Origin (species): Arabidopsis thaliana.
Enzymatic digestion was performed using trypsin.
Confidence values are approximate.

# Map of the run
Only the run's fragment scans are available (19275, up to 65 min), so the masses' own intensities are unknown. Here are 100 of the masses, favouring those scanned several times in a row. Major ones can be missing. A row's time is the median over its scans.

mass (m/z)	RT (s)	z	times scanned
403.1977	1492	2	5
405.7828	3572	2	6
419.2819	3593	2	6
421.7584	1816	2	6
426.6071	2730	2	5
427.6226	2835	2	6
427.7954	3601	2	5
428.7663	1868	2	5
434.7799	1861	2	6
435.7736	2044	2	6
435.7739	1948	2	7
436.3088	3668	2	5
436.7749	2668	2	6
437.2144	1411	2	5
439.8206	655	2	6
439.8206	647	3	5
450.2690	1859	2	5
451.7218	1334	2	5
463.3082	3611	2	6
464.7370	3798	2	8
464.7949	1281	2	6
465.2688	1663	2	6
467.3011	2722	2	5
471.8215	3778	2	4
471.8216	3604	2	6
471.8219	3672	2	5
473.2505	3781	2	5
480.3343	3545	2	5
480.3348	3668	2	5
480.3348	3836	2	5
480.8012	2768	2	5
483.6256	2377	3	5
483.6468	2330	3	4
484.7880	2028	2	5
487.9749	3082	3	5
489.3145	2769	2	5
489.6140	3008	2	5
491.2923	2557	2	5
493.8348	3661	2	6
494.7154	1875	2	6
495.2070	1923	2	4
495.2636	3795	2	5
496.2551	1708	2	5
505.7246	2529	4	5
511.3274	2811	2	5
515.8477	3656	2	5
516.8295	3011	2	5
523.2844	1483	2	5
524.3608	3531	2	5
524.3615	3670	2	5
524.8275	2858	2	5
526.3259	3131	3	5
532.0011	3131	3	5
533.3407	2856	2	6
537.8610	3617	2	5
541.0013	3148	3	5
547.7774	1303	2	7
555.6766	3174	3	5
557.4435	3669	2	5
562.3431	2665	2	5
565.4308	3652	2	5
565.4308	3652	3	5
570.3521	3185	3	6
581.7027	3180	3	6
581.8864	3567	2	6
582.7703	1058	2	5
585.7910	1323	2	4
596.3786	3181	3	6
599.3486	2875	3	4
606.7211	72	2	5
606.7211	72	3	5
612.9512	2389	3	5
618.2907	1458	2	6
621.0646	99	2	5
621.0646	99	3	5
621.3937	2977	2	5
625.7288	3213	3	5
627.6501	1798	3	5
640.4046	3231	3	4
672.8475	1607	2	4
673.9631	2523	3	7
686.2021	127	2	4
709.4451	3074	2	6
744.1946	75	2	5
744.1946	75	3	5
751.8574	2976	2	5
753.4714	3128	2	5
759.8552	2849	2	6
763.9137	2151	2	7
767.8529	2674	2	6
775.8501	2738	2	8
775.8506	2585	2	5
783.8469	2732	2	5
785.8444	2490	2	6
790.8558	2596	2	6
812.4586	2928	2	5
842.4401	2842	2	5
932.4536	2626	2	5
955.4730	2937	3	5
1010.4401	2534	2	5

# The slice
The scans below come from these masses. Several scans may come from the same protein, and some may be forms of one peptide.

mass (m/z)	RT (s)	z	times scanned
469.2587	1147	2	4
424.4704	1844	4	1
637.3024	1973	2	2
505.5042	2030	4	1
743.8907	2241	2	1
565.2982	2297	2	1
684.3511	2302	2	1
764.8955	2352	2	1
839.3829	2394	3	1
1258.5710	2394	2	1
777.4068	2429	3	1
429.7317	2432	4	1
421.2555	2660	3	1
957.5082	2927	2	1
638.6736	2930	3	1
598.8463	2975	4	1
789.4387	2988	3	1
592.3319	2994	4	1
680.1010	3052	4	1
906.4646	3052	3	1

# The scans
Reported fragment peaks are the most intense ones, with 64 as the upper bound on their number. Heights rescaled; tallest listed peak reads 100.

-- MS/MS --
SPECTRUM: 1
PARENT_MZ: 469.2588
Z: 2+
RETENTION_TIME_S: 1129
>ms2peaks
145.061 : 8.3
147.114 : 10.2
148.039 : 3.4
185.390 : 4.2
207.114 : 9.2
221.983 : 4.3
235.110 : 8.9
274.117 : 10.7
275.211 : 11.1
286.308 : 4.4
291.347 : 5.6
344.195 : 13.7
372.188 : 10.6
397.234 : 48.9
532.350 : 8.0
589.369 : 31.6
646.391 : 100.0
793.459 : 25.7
Peptide candidates:
  GSFGGSGLKK	0.99
Identified fragments: {"147.114": "y1", "275.211": "y2", "532.350": "y5", "589.369": "y6", "646.391": "y7", "793.459": "y8", "397.234": "y8 2+", "145.061": "b2", "274.117": "b3-H2O", "207.114": "int. SF-CO", "235.110": "int. SF"}

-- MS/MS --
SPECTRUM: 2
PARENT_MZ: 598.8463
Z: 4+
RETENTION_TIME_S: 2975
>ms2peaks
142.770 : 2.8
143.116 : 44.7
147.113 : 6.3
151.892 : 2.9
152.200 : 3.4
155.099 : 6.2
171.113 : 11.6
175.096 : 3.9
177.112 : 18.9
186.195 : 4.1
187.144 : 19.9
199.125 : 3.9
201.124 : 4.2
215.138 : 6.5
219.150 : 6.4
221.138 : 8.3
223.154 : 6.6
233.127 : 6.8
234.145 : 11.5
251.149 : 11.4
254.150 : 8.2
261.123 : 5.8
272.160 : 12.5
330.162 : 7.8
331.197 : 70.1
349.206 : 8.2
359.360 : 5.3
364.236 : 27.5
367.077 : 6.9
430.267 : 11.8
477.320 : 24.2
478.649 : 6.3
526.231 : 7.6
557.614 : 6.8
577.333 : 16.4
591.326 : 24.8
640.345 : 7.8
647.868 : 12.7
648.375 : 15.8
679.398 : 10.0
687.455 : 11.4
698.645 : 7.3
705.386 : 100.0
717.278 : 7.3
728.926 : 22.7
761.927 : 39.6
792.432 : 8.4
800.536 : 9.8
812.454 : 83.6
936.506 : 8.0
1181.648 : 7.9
Peptide candidates:
  LLHLPLLAEDKNVPYVFVPSK	0.99
Identified fragments: {"147.113": "y1", "234.145": "y2", "331.197": "y3", "430.267": "y4", "577.333": "y5", "936.506": "y8", "364.236": "b3", "477.320": "b4", "687.455": "b6", "800.536": "b7", "679.398": "b12 2+", "728.926": "b13 2+"}

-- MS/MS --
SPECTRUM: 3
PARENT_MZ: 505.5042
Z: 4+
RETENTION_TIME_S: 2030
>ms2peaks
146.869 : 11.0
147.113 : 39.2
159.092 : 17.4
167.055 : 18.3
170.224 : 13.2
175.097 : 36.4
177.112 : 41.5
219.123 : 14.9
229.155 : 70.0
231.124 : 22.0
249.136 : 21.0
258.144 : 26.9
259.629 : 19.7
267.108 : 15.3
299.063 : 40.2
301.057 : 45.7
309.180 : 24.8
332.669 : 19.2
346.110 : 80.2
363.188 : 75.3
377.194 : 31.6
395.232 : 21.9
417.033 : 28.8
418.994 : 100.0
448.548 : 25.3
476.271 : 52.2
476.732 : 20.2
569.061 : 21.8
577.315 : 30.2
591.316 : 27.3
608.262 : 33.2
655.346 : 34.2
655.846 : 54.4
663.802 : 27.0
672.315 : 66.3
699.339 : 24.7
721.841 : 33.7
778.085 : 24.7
Peptide candidates:
  KHEWEQYREGVTLSEK	0.90
Identified fragments: {"147.113": "y1", "363.188": "y3", "476.271": "y4", "577.315": "y5", "591.316": "y10 2+", "655.346": "y11 2+", "672.315": "b10 2+", "448.548": "b10 3+", "721.841": "b11 2+", "258.144": "y2-H2O", "249.136": "b2-NH3", "377.194": "b3-H2O", "663.802": "b10-NH3 2+", "159.092": "W immonium", "655.846": "y11 2+ M+1"}

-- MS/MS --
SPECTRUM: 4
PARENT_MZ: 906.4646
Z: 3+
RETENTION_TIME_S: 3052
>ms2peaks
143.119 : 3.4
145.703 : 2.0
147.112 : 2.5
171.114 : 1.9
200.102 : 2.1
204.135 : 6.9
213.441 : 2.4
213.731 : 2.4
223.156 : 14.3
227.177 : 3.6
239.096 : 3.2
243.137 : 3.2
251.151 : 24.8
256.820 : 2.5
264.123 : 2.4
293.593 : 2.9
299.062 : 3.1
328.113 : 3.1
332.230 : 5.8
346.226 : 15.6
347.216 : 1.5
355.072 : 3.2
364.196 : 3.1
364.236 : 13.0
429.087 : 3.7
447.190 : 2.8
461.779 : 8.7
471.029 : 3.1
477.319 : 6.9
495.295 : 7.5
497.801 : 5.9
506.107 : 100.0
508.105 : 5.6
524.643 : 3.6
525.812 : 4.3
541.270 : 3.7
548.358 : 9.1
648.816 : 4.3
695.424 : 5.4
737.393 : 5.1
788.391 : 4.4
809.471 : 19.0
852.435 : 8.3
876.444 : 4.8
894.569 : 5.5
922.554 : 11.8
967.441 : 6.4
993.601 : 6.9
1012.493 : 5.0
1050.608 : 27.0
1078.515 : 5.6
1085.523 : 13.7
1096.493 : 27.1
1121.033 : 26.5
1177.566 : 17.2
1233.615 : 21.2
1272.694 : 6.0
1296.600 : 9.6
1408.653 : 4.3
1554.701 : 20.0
Peptide candidates:
  HLLIAFGGLAGLEESIEDDNQYKGK	0.99
Identified fragments: {"147.112": "y1", "204.135": "y2", "332.230": "y3", "495.295": "y4", "737.393": "y6", "852.435": "y7", "967.441": "y8", "1096.493": "y9", "1296.600": "y11", "648.816": "y11 2+", "1554.701": "y13", "1085.523": "y20 2+", "1121.033": "y21 2+", "1177.566": "y22 2+", "251.151": "b2", "364.236": "b3", "477.319": "b4", "548.358": "b5", "695.424": "b6", "809.471": "b8", "922.554": "b9", "461.779": "b9 2+", "993.601": "b10", "1050.608": "b11", "525.812": "b11 2+", "346.226": "b3-H2O", "223.156": "a2", "143.119": "int. GL-CO", "171.114": "int. GL", "227.177": "int. LL", "243.137": "int. LE"}

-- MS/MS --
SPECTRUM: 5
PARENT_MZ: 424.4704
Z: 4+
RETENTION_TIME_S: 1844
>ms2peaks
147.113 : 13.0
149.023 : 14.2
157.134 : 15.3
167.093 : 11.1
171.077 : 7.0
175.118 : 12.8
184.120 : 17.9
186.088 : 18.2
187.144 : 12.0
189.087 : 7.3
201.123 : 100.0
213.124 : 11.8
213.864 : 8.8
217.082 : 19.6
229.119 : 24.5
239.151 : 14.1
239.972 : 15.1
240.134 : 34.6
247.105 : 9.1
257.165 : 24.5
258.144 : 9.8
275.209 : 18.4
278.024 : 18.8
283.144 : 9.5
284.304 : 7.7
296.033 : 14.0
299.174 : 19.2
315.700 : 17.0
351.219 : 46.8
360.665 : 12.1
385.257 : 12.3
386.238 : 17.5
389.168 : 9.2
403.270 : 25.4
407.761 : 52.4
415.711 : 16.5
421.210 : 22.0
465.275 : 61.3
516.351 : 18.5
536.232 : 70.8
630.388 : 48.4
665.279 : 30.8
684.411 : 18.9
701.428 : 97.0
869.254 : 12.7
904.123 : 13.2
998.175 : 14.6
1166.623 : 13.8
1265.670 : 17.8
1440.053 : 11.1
Peptide candidates:
  KEYDETDLANIQKK	0.99
Identified fragments: {"147.113": "y1", "275.209": "y2", "403.270": "y3", "516.351": "y4", "630.388": "y5", "315.700": "y5 2+", "701.428": "y6", "351.219": "y6 2+", "407.761": "y7 2+", "465.275": "y8 2+", "258.144": "b2", "421.210": "b3", "536.232": "b4", "665.279": "b5", "385.257": "y3-H2O", "386.238": "y3-NH3", "684.411": "y6-NH3", "240.134": "b2-H2O", "186.088": "int. AN", "189.087": "int. TD-CO", "201.123": "int. DL-CO", "217.082": "int. TD", "229.119": "int. DL", "299.174": "int. LAN"}

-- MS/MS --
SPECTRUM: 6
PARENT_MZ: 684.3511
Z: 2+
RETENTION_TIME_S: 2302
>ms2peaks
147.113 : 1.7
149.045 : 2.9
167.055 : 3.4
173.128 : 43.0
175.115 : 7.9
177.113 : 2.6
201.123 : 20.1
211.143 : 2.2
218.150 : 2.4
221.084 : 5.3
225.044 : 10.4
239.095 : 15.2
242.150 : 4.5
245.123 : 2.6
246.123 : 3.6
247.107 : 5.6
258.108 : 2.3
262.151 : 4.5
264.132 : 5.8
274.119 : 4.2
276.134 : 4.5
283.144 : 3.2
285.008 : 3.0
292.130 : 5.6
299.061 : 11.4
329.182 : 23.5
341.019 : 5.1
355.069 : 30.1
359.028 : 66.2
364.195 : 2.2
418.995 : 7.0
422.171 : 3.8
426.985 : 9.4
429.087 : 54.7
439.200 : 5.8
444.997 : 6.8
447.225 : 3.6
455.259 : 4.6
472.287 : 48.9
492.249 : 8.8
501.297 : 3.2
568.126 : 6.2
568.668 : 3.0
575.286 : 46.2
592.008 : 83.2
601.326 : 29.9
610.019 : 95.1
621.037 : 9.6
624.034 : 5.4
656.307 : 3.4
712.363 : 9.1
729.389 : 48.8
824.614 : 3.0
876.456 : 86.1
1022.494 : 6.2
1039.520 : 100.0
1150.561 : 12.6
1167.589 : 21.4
Peptide candidates:
  SLQYFQEPISR	0.99
Identified fragments: {"262.151": "y2", "472.287": "y4", "601.326": "y5", "729.389": "y6", "876.456": "y7", "1039.520": "y8", "1167.589": "y9", "201.123": "b2", "329.182": "b3", "492.249": "b4", "245.123": "y2-NH3", "455.259": "y4-NH3", "712.363": "y6-NH3", "1022.494": "y8-NH3", "1150.561": "y9-NH3", "575.286": "y9-H2O 2+", "173.128": "a2", "211.143": "int. PI", "242.150": "int. LQ", "258.108": "int. QE", "264.132": "int. QY-CO", "276.134": "int. FQ", "292.130": "int. QY", "439.200": "int. QYF"}

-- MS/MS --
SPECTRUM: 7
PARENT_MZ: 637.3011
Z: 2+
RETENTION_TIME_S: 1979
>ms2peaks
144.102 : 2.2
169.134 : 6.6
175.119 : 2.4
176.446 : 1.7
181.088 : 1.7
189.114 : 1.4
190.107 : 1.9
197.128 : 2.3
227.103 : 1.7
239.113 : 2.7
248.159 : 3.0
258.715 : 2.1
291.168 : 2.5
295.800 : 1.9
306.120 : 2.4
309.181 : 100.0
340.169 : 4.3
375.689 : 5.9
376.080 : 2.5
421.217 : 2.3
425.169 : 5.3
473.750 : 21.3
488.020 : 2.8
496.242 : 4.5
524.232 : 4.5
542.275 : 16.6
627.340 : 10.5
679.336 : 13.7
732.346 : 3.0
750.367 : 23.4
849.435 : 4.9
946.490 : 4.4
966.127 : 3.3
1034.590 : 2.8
Peptide candidates:
  [-17.0265]-QSEPVAHGFYR	0.99
Identified fragments: {"175.119": "y1", "542.275": "y4", "679.336": "y5", "340.169": "y5 2+", "750.367": "y6", "375.689": "y6 2+", "849.435": "y7", "946.490": "y8", "473.750": "y8 2+", "425.169": "b4", "524.232": "b5", "732.346": "b7", "496.242": "a5", "169.134": "int. PV-CO", "197.128": "int. PV", "227.103": "int. EP"}

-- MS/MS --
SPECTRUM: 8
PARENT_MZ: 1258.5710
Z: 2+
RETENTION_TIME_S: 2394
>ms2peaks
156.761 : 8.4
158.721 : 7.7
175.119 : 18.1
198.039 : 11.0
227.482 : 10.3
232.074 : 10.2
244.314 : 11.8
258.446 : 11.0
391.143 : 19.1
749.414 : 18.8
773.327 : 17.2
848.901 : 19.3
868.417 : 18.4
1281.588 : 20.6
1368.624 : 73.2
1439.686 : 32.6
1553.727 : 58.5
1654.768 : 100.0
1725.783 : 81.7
Peptide candidates:
  SSSEIESAATNASDSNESGASFLVR	0.90
Identified fragments: {"175.119": "y1", "1281.588": "y12", "1368.624": "y13", "1439.686": "y14", "1553.727": "y15", "1654.768": "y16", "1725.783": "y17", "391.143": "b4", "773.327": "b8-H2O"}

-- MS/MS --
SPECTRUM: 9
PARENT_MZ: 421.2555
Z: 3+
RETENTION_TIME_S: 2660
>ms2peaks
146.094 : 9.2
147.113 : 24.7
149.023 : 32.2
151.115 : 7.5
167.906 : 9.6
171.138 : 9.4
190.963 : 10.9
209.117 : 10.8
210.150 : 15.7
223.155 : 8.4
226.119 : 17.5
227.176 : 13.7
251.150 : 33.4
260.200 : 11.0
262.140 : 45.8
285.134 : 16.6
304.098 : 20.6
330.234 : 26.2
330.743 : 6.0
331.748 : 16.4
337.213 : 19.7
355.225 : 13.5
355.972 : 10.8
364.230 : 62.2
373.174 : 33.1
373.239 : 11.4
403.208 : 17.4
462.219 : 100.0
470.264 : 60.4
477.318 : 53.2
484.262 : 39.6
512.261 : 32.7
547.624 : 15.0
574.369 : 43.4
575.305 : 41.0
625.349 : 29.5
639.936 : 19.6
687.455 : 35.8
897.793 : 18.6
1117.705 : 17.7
Relative to scan 2, this peptide measures about 1130.61 Da lighter. Shared peaks include scan 2's b4, b6 and y1.
Peptide candidates:
  LLHLPLLAEDK	0.99
Identified fragments: {"147.113": "y1", "262.140": "y2", "462.219": "y4", "575.305": "y5", "227.176": "b2", "477.318": "b4", "574.369": "b5", "687.455": "b6", "373.174": "y3-H2O", "223.155": "int. LH-CO", "251.150": "int. LH"}

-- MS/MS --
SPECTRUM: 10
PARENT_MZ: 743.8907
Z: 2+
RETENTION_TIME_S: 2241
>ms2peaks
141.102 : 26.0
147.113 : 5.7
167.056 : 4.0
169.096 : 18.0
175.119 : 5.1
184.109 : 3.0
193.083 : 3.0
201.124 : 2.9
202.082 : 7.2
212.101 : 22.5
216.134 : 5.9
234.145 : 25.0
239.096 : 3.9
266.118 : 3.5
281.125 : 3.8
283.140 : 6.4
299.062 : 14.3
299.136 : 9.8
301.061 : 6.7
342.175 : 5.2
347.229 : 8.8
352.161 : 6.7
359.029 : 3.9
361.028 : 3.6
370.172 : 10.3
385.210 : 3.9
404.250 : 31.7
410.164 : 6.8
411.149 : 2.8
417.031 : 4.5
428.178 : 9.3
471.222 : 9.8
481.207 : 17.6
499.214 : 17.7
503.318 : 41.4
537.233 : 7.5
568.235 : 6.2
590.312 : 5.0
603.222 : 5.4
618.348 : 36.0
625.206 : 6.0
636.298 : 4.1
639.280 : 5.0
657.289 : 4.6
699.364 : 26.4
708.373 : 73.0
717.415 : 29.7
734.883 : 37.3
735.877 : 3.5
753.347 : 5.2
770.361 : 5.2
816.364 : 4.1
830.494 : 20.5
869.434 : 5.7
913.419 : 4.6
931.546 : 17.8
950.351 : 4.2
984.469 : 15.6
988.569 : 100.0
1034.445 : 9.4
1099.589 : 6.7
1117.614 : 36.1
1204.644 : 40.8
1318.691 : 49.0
Peptide candidates:
  APNSEGTLVDVGLSK	0.99
Identified fragments: {"147.113": "y1", "234.145": "y2", "347.229": "y3", "404.250": "y4", "503.318": "y5", "618.348": "y6", "717.415": "y7", "830.494": "y8", "931.546": "y9", "988.569": "y10", "1117.614": "y11", "1204.644": "y12", "1318.691": "y13", "708.373": "y14 2+", "169.096": "b2", "283.140": "b3", "370.172": "b4", "499.214": "b5", "657.289": "b7", "770.361": "b8", "869.434": "b9", "984.469": "b10", "216.134": "y2-H2O", "699.364": "y14-H2O 2+", "352.161": "b4-H2O", "481.207": "b5-H2O", "639.280": "b7-H2O", "753.347": "b8-NH3", "141.102": "a2", "342.175": "a4", "471.222": "a5", "734.883": "precursor-H2O 2+", "184.109": "int. PN-CO", "201.124": "int. LS", "202.082": "int. NS", "212.101": "int. PN", "281.125": "int. PNS-H2O", "299.136": "int. PNS", "385.210": "int. DVGL", "428.178": "int. PNSE"}

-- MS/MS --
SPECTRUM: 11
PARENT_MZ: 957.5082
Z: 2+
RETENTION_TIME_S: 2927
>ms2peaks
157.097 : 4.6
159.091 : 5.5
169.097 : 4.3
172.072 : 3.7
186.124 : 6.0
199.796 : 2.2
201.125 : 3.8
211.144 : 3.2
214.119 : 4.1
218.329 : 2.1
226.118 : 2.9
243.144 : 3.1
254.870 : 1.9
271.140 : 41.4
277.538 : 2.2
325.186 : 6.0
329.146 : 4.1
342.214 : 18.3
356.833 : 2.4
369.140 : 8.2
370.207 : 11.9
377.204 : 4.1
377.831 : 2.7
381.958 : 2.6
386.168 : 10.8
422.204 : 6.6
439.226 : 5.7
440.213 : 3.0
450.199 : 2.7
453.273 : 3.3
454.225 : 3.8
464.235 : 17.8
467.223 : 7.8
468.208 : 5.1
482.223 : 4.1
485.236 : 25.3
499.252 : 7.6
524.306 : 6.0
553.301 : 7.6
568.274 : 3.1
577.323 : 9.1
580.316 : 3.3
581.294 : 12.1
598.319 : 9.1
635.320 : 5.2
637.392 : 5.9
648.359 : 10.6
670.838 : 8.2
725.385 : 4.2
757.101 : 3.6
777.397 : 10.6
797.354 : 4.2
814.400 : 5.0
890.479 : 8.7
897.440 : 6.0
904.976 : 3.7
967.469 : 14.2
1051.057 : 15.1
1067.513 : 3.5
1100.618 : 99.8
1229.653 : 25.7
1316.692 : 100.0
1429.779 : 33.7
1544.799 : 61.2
Peptide candidates:
  VGNVDISEPILEAISTEK	0.99
Identified fragments: {"377.204": "y3", "464.235": "y4", "577.323": "y5", "648.359": "y6", "777.397": "y7", "890.479": "y8", "1100.618": "y10", "1229.653": "y11", "1316.692": "y12", "1429.779": "y13", "1544.799": "y14", "157.097": "b2", "271.140": "b3", "370.207": "b4", "485.236": "b5", "598.319": "b6", "814.400": "b8", "467.223": "b5-H2O", "468.208": "b5-NH3", "581.294": "b6-NH3", "243.144": "a3", "342.214": "a4", "172.072": "int. GN", "186.124": "int. NV-CO", "201.125": "int. IS", "211.144": "int. PI", "214.119": "int. NV", "329.146": "int. NVD", "386.168": "int. GNVD", "453.273": "int. EPIL", "524.306": "int. PILEA", "637.392": "int. PILEAI"}

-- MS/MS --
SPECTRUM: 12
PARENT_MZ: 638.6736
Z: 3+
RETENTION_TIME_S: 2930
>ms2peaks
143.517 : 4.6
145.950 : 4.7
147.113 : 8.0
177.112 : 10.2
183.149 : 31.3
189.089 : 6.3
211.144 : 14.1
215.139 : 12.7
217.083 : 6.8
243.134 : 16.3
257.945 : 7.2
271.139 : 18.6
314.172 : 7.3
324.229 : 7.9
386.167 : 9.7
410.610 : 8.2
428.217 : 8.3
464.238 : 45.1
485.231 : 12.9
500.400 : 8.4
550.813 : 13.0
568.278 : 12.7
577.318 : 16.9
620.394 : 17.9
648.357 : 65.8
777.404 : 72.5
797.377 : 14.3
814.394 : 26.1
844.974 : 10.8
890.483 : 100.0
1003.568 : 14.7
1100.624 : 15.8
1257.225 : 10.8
The same neutral mass as scan 11, in a different charge state and at about the same time. Recurring here: scan 11's b5, b8, y4, y5, y6, y7, y8 and y10.
Peptide candidates:
  VGNVDISEPILEAISTEK	0.99
Identified fragments: {"147.113": "y1", "464.238": "y4", "577.318": "y5", "648.357": "y6", "777.404": "y7", "890.483": "y8", "1003.568": "y9", "1100.624": "y10", "550.813": "y10 2+", "271.139": "b3", "485.231": "b5", "814.394": "b8", "797.377": "b8-NH3", "183.149": "int. PI-CO", "189.089": "int. ST", "211.144": "int. PI", "215.139": "int. LE-CO", "217.083": "int. SE", "243.134": "int. LE", "314.172": "int. LEA", "324.229": "int. PIL", "386.167": "int. GNVD"}

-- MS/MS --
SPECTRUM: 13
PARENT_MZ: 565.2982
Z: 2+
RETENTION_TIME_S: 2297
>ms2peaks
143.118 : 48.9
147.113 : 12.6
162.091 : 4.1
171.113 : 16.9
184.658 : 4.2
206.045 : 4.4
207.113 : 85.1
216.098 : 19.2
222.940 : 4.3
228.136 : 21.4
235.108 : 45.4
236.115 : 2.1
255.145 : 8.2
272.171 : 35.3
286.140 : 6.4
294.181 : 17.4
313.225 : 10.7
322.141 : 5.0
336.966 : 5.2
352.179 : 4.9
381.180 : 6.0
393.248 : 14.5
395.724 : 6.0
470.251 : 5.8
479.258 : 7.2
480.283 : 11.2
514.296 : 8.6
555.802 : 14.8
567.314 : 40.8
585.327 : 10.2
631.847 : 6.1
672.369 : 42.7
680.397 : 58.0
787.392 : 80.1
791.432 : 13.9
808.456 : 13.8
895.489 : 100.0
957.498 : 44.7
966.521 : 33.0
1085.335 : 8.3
Peptide candidates:
  YASQLSSVFK	0.99
Identified fragments: {"147.113": "y1", "294.181": "y2", "393.248": "y3", "480.283": "y4", "567.314": "y5", "680.397": "y6", "808.456": "y7", "895.489": "y8", "966.521": "y9", "235.108": "b2", "322.141": "b3", "791.432": "y7-NH3", "395.724": "y7-H2O 2+", "207.113": "a2", "216.098": "int. SQ"}

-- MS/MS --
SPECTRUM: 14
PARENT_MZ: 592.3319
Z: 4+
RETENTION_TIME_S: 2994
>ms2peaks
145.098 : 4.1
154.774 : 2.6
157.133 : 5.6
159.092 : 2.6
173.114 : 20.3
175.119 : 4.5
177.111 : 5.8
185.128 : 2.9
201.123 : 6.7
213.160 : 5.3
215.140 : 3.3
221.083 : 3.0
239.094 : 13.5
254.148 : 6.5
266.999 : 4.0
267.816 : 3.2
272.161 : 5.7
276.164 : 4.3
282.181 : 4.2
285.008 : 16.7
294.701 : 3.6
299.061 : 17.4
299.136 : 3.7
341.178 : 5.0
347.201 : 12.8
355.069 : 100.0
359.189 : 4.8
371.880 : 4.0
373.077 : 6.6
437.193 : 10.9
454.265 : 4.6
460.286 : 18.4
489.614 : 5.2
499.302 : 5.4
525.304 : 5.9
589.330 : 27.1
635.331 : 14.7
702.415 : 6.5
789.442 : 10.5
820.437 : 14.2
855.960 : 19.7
Peptide candidates:
  ATVSIAIAGSIIHNTQSLELATR	0.99
Identified fragments: {"175.119": "y1", "276.164": "y2", "347.201": "y3", "460.286": "y4", "589.330": "y5", "702.415": "y6", "789.442": "y7", "635.331": "y11 2+", "820.437": "y15 2+", "855.960": "y16 2+", "272.161": "b3", "359.189": "b4", "254.148": "b3-H2O", "341.178": "b4-H2O", "454.265": "b5-H2O", "525.304": "b6-H2O", "145.098": "a2"}

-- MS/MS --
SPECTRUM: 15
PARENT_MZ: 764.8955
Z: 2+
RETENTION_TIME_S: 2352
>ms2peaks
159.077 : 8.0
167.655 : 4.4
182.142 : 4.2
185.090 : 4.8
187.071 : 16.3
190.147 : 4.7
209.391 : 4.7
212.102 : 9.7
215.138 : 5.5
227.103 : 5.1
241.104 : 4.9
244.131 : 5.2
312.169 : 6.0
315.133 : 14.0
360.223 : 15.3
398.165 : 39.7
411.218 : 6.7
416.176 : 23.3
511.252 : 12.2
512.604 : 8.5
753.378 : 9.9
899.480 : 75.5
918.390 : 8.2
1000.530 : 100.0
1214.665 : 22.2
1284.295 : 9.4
Peptide candidates:
  DAQTITPEALENVK	0.90
Identified fragments: {"360.223": "y3", "899.480": "y8", "1000.530": "y9", "1214.665": "y11", "187.071": "b2", "315.133": "b3", "416.176": "b4", "398.165": "b4-H2O", "511.252": "b5-H2O", "159.077": "a2", "215.138": "int. TI", "227.103": "int. PE"}

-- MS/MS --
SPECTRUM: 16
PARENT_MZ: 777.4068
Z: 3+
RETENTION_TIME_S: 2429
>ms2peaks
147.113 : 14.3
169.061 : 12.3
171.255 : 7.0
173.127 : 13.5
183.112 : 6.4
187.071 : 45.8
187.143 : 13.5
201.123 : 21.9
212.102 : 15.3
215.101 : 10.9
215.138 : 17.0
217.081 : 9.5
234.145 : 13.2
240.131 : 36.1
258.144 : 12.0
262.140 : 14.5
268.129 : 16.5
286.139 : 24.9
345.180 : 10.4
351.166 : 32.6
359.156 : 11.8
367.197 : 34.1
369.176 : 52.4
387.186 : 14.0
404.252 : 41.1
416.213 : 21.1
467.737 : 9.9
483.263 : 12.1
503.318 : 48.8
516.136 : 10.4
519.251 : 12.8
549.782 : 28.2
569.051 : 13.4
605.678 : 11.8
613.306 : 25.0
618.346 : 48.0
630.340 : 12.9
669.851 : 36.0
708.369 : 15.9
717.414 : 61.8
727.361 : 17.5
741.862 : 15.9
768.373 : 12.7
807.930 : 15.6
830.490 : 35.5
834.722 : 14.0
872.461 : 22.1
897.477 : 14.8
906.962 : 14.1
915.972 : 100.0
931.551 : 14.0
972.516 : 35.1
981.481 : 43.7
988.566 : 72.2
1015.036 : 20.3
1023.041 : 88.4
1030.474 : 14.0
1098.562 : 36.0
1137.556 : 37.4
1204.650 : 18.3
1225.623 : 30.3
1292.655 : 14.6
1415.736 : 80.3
Against scan 10, the neutral mass is about 843.43 Da heavier. Shared peaks include scan 10's y5, y6, y7, y8, y9, y10, y12 and y14 2+.
Peptide candidates:
  EGVTLSEKAPNSEGTLVDVGLSK	0.99
Identified fragments: {"147.113": "y1", "234.145": "y2", "404.252": "y4", "503.318": "y5", "618.346": "y6", "717.414": "y7", "830.490": "y8", "931.551": "y9", "988.566": "y10", "1204.650": "y12", "1415.736": "y14", "708.369": "y14 2+", "807.930": "y16 2+", "872.461": "y17 2+", "915.972": "y18 2+", "972.516": "y19 2+", "1023.041": "y20 2+", "187.071": "b2", "286.139": "b3", "387.186": "b4", "906.962": "y18-H2O 2+", "169.061": "b2-H2O", "268.129": "b3-H2O", "369.176": "b4-H2O", "897.477": "b9-H2O", "741.862": "b15-H2O 2+", "258.144": "a3", "173.127": "int. VT-CO", "183.112": "int. VT-H2O", "187.143": "int. TL-CO", "201.123": "int. VT", "212.102": "int. PN", "215.101": "int. VD", "215.138": "int. TL", "217.081": "int. SE", "345.180": "int. SEK", "416.213": "int. SEKA"}

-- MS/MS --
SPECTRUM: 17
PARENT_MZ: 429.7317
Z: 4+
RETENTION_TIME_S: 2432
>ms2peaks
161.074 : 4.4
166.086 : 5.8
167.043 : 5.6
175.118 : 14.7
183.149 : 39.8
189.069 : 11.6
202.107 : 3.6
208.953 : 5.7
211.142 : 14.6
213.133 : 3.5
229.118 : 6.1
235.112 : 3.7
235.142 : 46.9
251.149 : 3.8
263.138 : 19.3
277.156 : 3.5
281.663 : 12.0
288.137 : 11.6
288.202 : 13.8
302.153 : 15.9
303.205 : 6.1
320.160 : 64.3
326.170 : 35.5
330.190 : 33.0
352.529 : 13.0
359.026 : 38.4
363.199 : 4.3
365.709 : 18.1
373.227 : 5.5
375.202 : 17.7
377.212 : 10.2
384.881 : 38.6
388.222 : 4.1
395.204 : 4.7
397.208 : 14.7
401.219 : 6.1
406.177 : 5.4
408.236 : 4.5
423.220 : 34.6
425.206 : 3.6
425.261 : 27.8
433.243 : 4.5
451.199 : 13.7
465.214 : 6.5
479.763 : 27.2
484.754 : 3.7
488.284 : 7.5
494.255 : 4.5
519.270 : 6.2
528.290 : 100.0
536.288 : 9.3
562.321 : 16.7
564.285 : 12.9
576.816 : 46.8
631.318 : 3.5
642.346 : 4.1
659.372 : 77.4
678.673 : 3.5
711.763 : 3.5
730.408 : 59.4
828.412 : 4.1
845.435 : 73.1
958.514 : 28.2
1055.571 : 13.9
Peptide candidates:
  YVGMLPPLDAPHHLR	0.99
Identified fragments: {"175.118": "y1", "288.202": "y2", "425.261": "y3", "213.133": "y3 2+", "562.321": "y4", "281.663": "y4 2+", "659.372": "y5", "330.190": "y5 2+", "730.408": "y6", "365.709": "y6 2+", "845.435": "y7", "423.220": "y7 2+", "958.514": "y8", "479.763": "y8 2+", "1055.571": "y9", "528.290": "y9 2+", "352.529": "y9 3+", "576.816": "y10 2+", "384.881": "y10 3+", "263.138": "b2", "320.160": "b3", "451.199": "b4", "564.285": "b5", "408.236": "y3-NH3", "642.346": "y5-NH3", "828.412": "y7-NH3", "302.153": "b3-H2O", "235.142": "a2", "536.288": "a5", "161.074": "int. GM-CO", "183.149": "int. LP-CO", "189.069": "int. GM", "211.142": "int. LP", "229.118": "int. LD", "251.149": "int. HL", "288.137": "int. VGM", "326.170": "int. PLD", "397.208": "int. PLDA", "401.219": "int. VGML", "631.318": "int. PLDAPH"}

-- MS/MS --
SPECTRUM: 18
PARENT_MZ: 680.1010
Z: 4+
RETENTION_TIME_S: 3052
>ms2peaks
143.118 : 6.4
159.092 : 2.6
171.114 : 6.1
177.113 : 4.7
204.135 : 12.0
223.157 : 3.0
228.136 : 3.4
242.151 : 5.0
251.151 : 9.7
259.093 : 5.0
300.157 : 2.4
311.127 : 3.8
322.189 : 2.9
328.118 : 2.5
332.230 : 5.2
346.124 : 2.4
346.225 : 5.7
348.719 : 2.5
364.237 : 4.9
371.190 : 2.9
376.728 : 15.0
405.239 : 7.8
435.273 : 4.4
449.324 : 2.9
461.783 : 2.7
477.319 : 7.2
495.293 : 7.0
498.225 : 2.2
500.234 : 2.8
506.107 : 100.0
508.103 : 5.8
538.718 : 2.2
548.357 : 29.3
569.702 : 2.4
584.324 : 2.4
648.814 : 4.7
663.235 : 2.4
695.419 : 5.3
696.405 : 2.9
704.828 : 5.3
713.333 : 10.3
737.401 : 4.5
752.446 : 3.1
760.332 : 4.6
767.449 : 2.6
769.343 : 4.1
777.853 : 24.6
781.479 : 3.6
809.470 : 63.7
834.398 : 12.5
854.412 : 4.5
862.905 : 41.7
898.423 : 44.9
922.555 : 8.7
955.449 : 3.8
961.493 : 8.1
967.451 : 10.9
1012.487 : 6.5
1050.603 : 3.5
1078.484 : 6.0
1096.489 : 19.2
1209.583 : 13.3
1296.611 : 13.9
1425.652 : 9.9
The same neutral mass as scan 4, in a different charge state and at about the same time. Shared peaks include scan 4's y2, y3, y4, y6, y8, y9, y11 and y11 2+.
Peptide candidates:
  HLLIAFGGLAGLEESIEDDNQYKGK	0.99
Identified fragments: {"204.135": "y2", "332.230": "y3", "495.293": "y4", "737.401": "y6", "967.451": "y8", "1096.489": "y9", "1209.583": "y10", "1296.611": "y11", "648.814": "y11 2+", "1425.652": "y12", "713.333": "y12 2+", "777.853": "y13 2+", "834.398": "y14 2+", "862.905": "y15 2+", "898.423": "y16 2+", "251.151": "b2", "364.237": "b3", "477.319": "b4", "548.357": "b5", "695.419": "b6", "752.446": "b7", "376.728": "b7 2+", "809.470": "b8", "405.239": "b8 2+", "922.555": "b9", "461.783": "b9 2+", "1050.603": "b11", "1078.484": "y9-H2O", "769.343": "y13-NH3 2+", "346.225": "b3-H2O", "223.157": "a2", "449.324": "a4", "781.479": "a8", "143.118": "int. GL-CO", "171.114": "int. GL", "228.136": "int. GGL", "242.151": "int. GLA", "259.093": "int. EE", "300.157": "int. GLE", "346.124": "int. EES"}

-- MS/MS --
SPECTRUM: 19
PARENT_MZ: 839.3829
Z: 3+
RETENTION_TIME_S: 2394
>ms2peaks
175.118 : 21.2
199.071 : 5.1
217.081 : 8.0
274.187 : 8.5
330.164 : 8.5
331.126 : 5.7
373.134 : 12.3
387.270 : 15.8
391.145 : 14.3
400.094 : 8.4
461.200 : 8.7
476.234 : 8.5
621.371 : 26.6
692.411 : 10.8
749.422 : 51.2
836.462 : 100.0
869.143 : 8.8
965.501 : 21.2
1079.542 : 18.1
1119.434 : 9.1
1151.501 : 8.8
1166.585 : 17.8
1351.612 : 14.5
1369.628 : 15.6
Peptide candidates:
  SSSEIESAATNASDSNESGASFLVR	0.90
Identified fragments: {"175.118": "y1", "274.187": "y2", "387.270": "y3", "621.371": "y5", "692.411": "y6", "749.422": "y7", "836.462": "y8", "965.501": "y9", "1079.542": "y10", "1166.585": "y11", "391.145": "b4", "1351.612": "y13-NH3", "373.134": "b4-H2O", "199.071": "int. SE-H2O", "217.081": "int. SE", "330.164": "int. SEI", "331.126": "int. SNE"}

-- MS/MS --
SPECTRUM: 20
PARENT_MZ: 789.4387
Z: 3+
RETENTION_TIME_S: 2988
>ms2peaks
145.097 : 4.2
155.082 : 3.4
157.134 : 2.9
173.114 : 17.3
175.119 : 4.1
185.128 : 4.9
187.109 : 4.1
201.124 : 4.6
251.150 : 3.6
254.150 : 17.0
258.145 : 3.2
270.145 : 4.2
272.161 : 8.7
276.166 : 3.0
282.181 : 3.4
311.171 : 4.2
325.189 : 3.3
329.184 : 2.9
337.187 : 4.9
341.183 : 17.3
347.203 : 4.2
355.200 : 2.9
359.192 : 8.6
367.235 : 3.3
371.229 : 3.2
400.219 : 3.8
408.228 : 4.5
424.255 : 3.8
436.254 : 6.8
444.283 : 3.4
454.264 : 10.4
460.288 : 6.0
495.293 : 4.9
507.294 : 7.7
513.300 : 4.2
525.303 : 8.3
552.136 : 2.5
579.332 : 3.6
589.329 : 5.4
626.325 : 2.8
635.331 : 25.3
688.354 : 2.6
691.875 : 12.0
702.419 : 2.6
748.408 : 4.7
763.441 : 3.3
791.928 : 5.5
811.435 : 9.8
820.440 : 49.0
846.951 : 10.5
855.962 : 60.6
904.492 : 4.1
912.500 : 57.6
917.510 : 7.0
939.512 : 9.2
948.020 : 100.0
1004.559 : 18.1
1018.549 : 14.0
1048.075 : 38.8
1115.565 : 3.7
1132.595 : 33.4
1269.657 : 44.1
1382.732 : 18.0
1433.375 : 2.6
The same neutral mass as scan 14, in a different charge state and at about the same time. Recurring here: scan 14's y2, y3, y4, y5, y6, y11 2+, y15 2+ and y16 2+.
Peptide candidates:
  ATVSIAIAGSIIHNTQSLELATR	0.99
Identified fragments: {"175.119": "y1", "276.166": "y2", "347.203": "y3", "460.288": "y4", "589.329": "y5", "702.419": "y6", "917.510": "y8", "1018.549": "y9", "1132.595": "y10", "1269.657": "y11", "635.331": "y11 2+", "1382.732": "y12", "691.875": "y12 2+", "748.408": "y13 2+", "791.928": "y14 2+", "820.440": "y15 2+", "855.962": "y16 2+", "912.500": "y17 2+", "948.020": "y18 2+", "1004.559": "y19 2+", "1048.075": "y20 2+", "272.161": "b3", "359.192": "b4", "1115.565": "y10-NH3", "626.325": "y11-H2O 2+", "811.435": "y15-H2O 2+", "846.951": "y16-H2O 2+", "939.512": "y18-NH3 2+", "155.082": "b2-H2O", "254.150": "b3-H2O", "341.183": "b4-H2O", "454.264": "b5-H2O", "525.303": "b6-H2O", "145.097": "a2", "157.134": "int. IA-CO", "185.128": "int. IA", "187.109": "int. VS", "201.124": "int. TV", "251.150": "int. IH", "258.145": "int. GSI", "311.171": "int. QSL-H2O", "329.184": "int. QSL", "371.229": "int. VSIA"}

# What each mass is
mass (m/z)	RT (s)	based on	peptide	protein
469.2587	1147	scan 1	GSFGGSGLKK	F9L1.21 protein (Q9XI42)
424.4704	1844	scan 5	KEYDETDLANIQKK	F9L1.21 protein (Q9XI42)
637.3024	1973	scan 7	[-17.0265]-QSEPVAHGFYR	RRP7
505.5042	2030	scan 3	KHEWEQYREGVTLSEK	hypothetical protein (A0A7G2FF39)
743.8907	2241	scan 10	APNSEGTLVDVGLSK	hypothetical protein (A0A7G2FF39)
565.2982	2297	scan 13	YASQLSSVFK	hypothetical protein (A0A7G2FF39)
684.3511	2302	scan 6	SLQYFQEPISR	hypothetical protein (A0A7G2FF39)
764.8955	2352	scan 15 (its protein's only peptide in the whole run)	DAQTITPEALENVK	hypothetical protein (A0A384L7F3) (rests on one peptide)
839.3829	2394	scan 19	SSSEIESAATNASDSNESGASFLVR	hypothetical protein (A0A7G2FF39)
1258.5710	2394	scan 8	SSSEIESAATNASDSNESGASFLVR	hypothetical protein (A0A7G2FF39)
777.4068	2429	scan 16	EGVTLSEKAPNSEGTLVDVGLSK	hypothetical protein (A0A7G2FF39)
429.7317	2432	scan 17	YVGMLPPLDAPHHLR	hypothetical protein (A0A7G2FF39)
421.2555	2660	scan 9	LLHLPLLAEDK	Ribosomal protein L7Ae/L30e/S12e/Gadd45 family protein (F4K455)
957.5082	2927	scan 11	VGNVDISEPILEAISTEK	RRP7
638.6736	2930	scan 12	VGNVDISEPILEAISTEK	RRP7
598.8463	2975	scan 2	LLHLPLLAEDKNVPYVFVPSK	Ribosomal protein L7Ae/L30e/S12e/Gadd45 family protein (F4K455)
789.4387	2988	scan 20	ATVSIAIAGSIIHNTQSLELATR	hypothetical protein (A0A7G2FF39)
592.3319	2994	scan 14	ATVSIAIAGSIIHNTQSLELATR	hypothetical protein (A0A7G2FF39)
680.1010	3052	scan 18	HLLIAFGGLAGLEESIEDDNQYKGK	hypothetical protein (A0A7G2FF39)
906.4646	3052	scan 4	HLLIAFGGLAGLEESIEDDNQYKGK	hypothetical protein (A0A7G2FF39)

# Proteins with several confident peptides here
- Scans 1 and 5: 2 peptides of F9L1.21 protein (At1g15270, Q9XI42). These scans cover residues 20-33 and 51-60 of its 64 residues.
- Scans 2 and 9: 2 peptides of Ribosomal protein L7Ae/L30e/S12e/Gadd45 family protein (At5g20160, F4K455). These scans cover residues 98-118 of its 160 residues.
- Scans 3, 4, 6, 8, 10, 13, 14, 16, 17, 18, 19 and 20: 9 peptides of hypothetical protein (AT9943_LOCUS19557, A0A7G2FF39). These scans cover residues 98-120, 176-200, 224-269, 319-328, 361-385 and 415-425 of its 430 residues.
- Scans 7, 11 and 12: 2 peptides of Ribosomal RNA-processing 7 protein (RRP7, A0A1P8BGF0). These scans cover residues 102-119 and 278-288 of its 325 residues.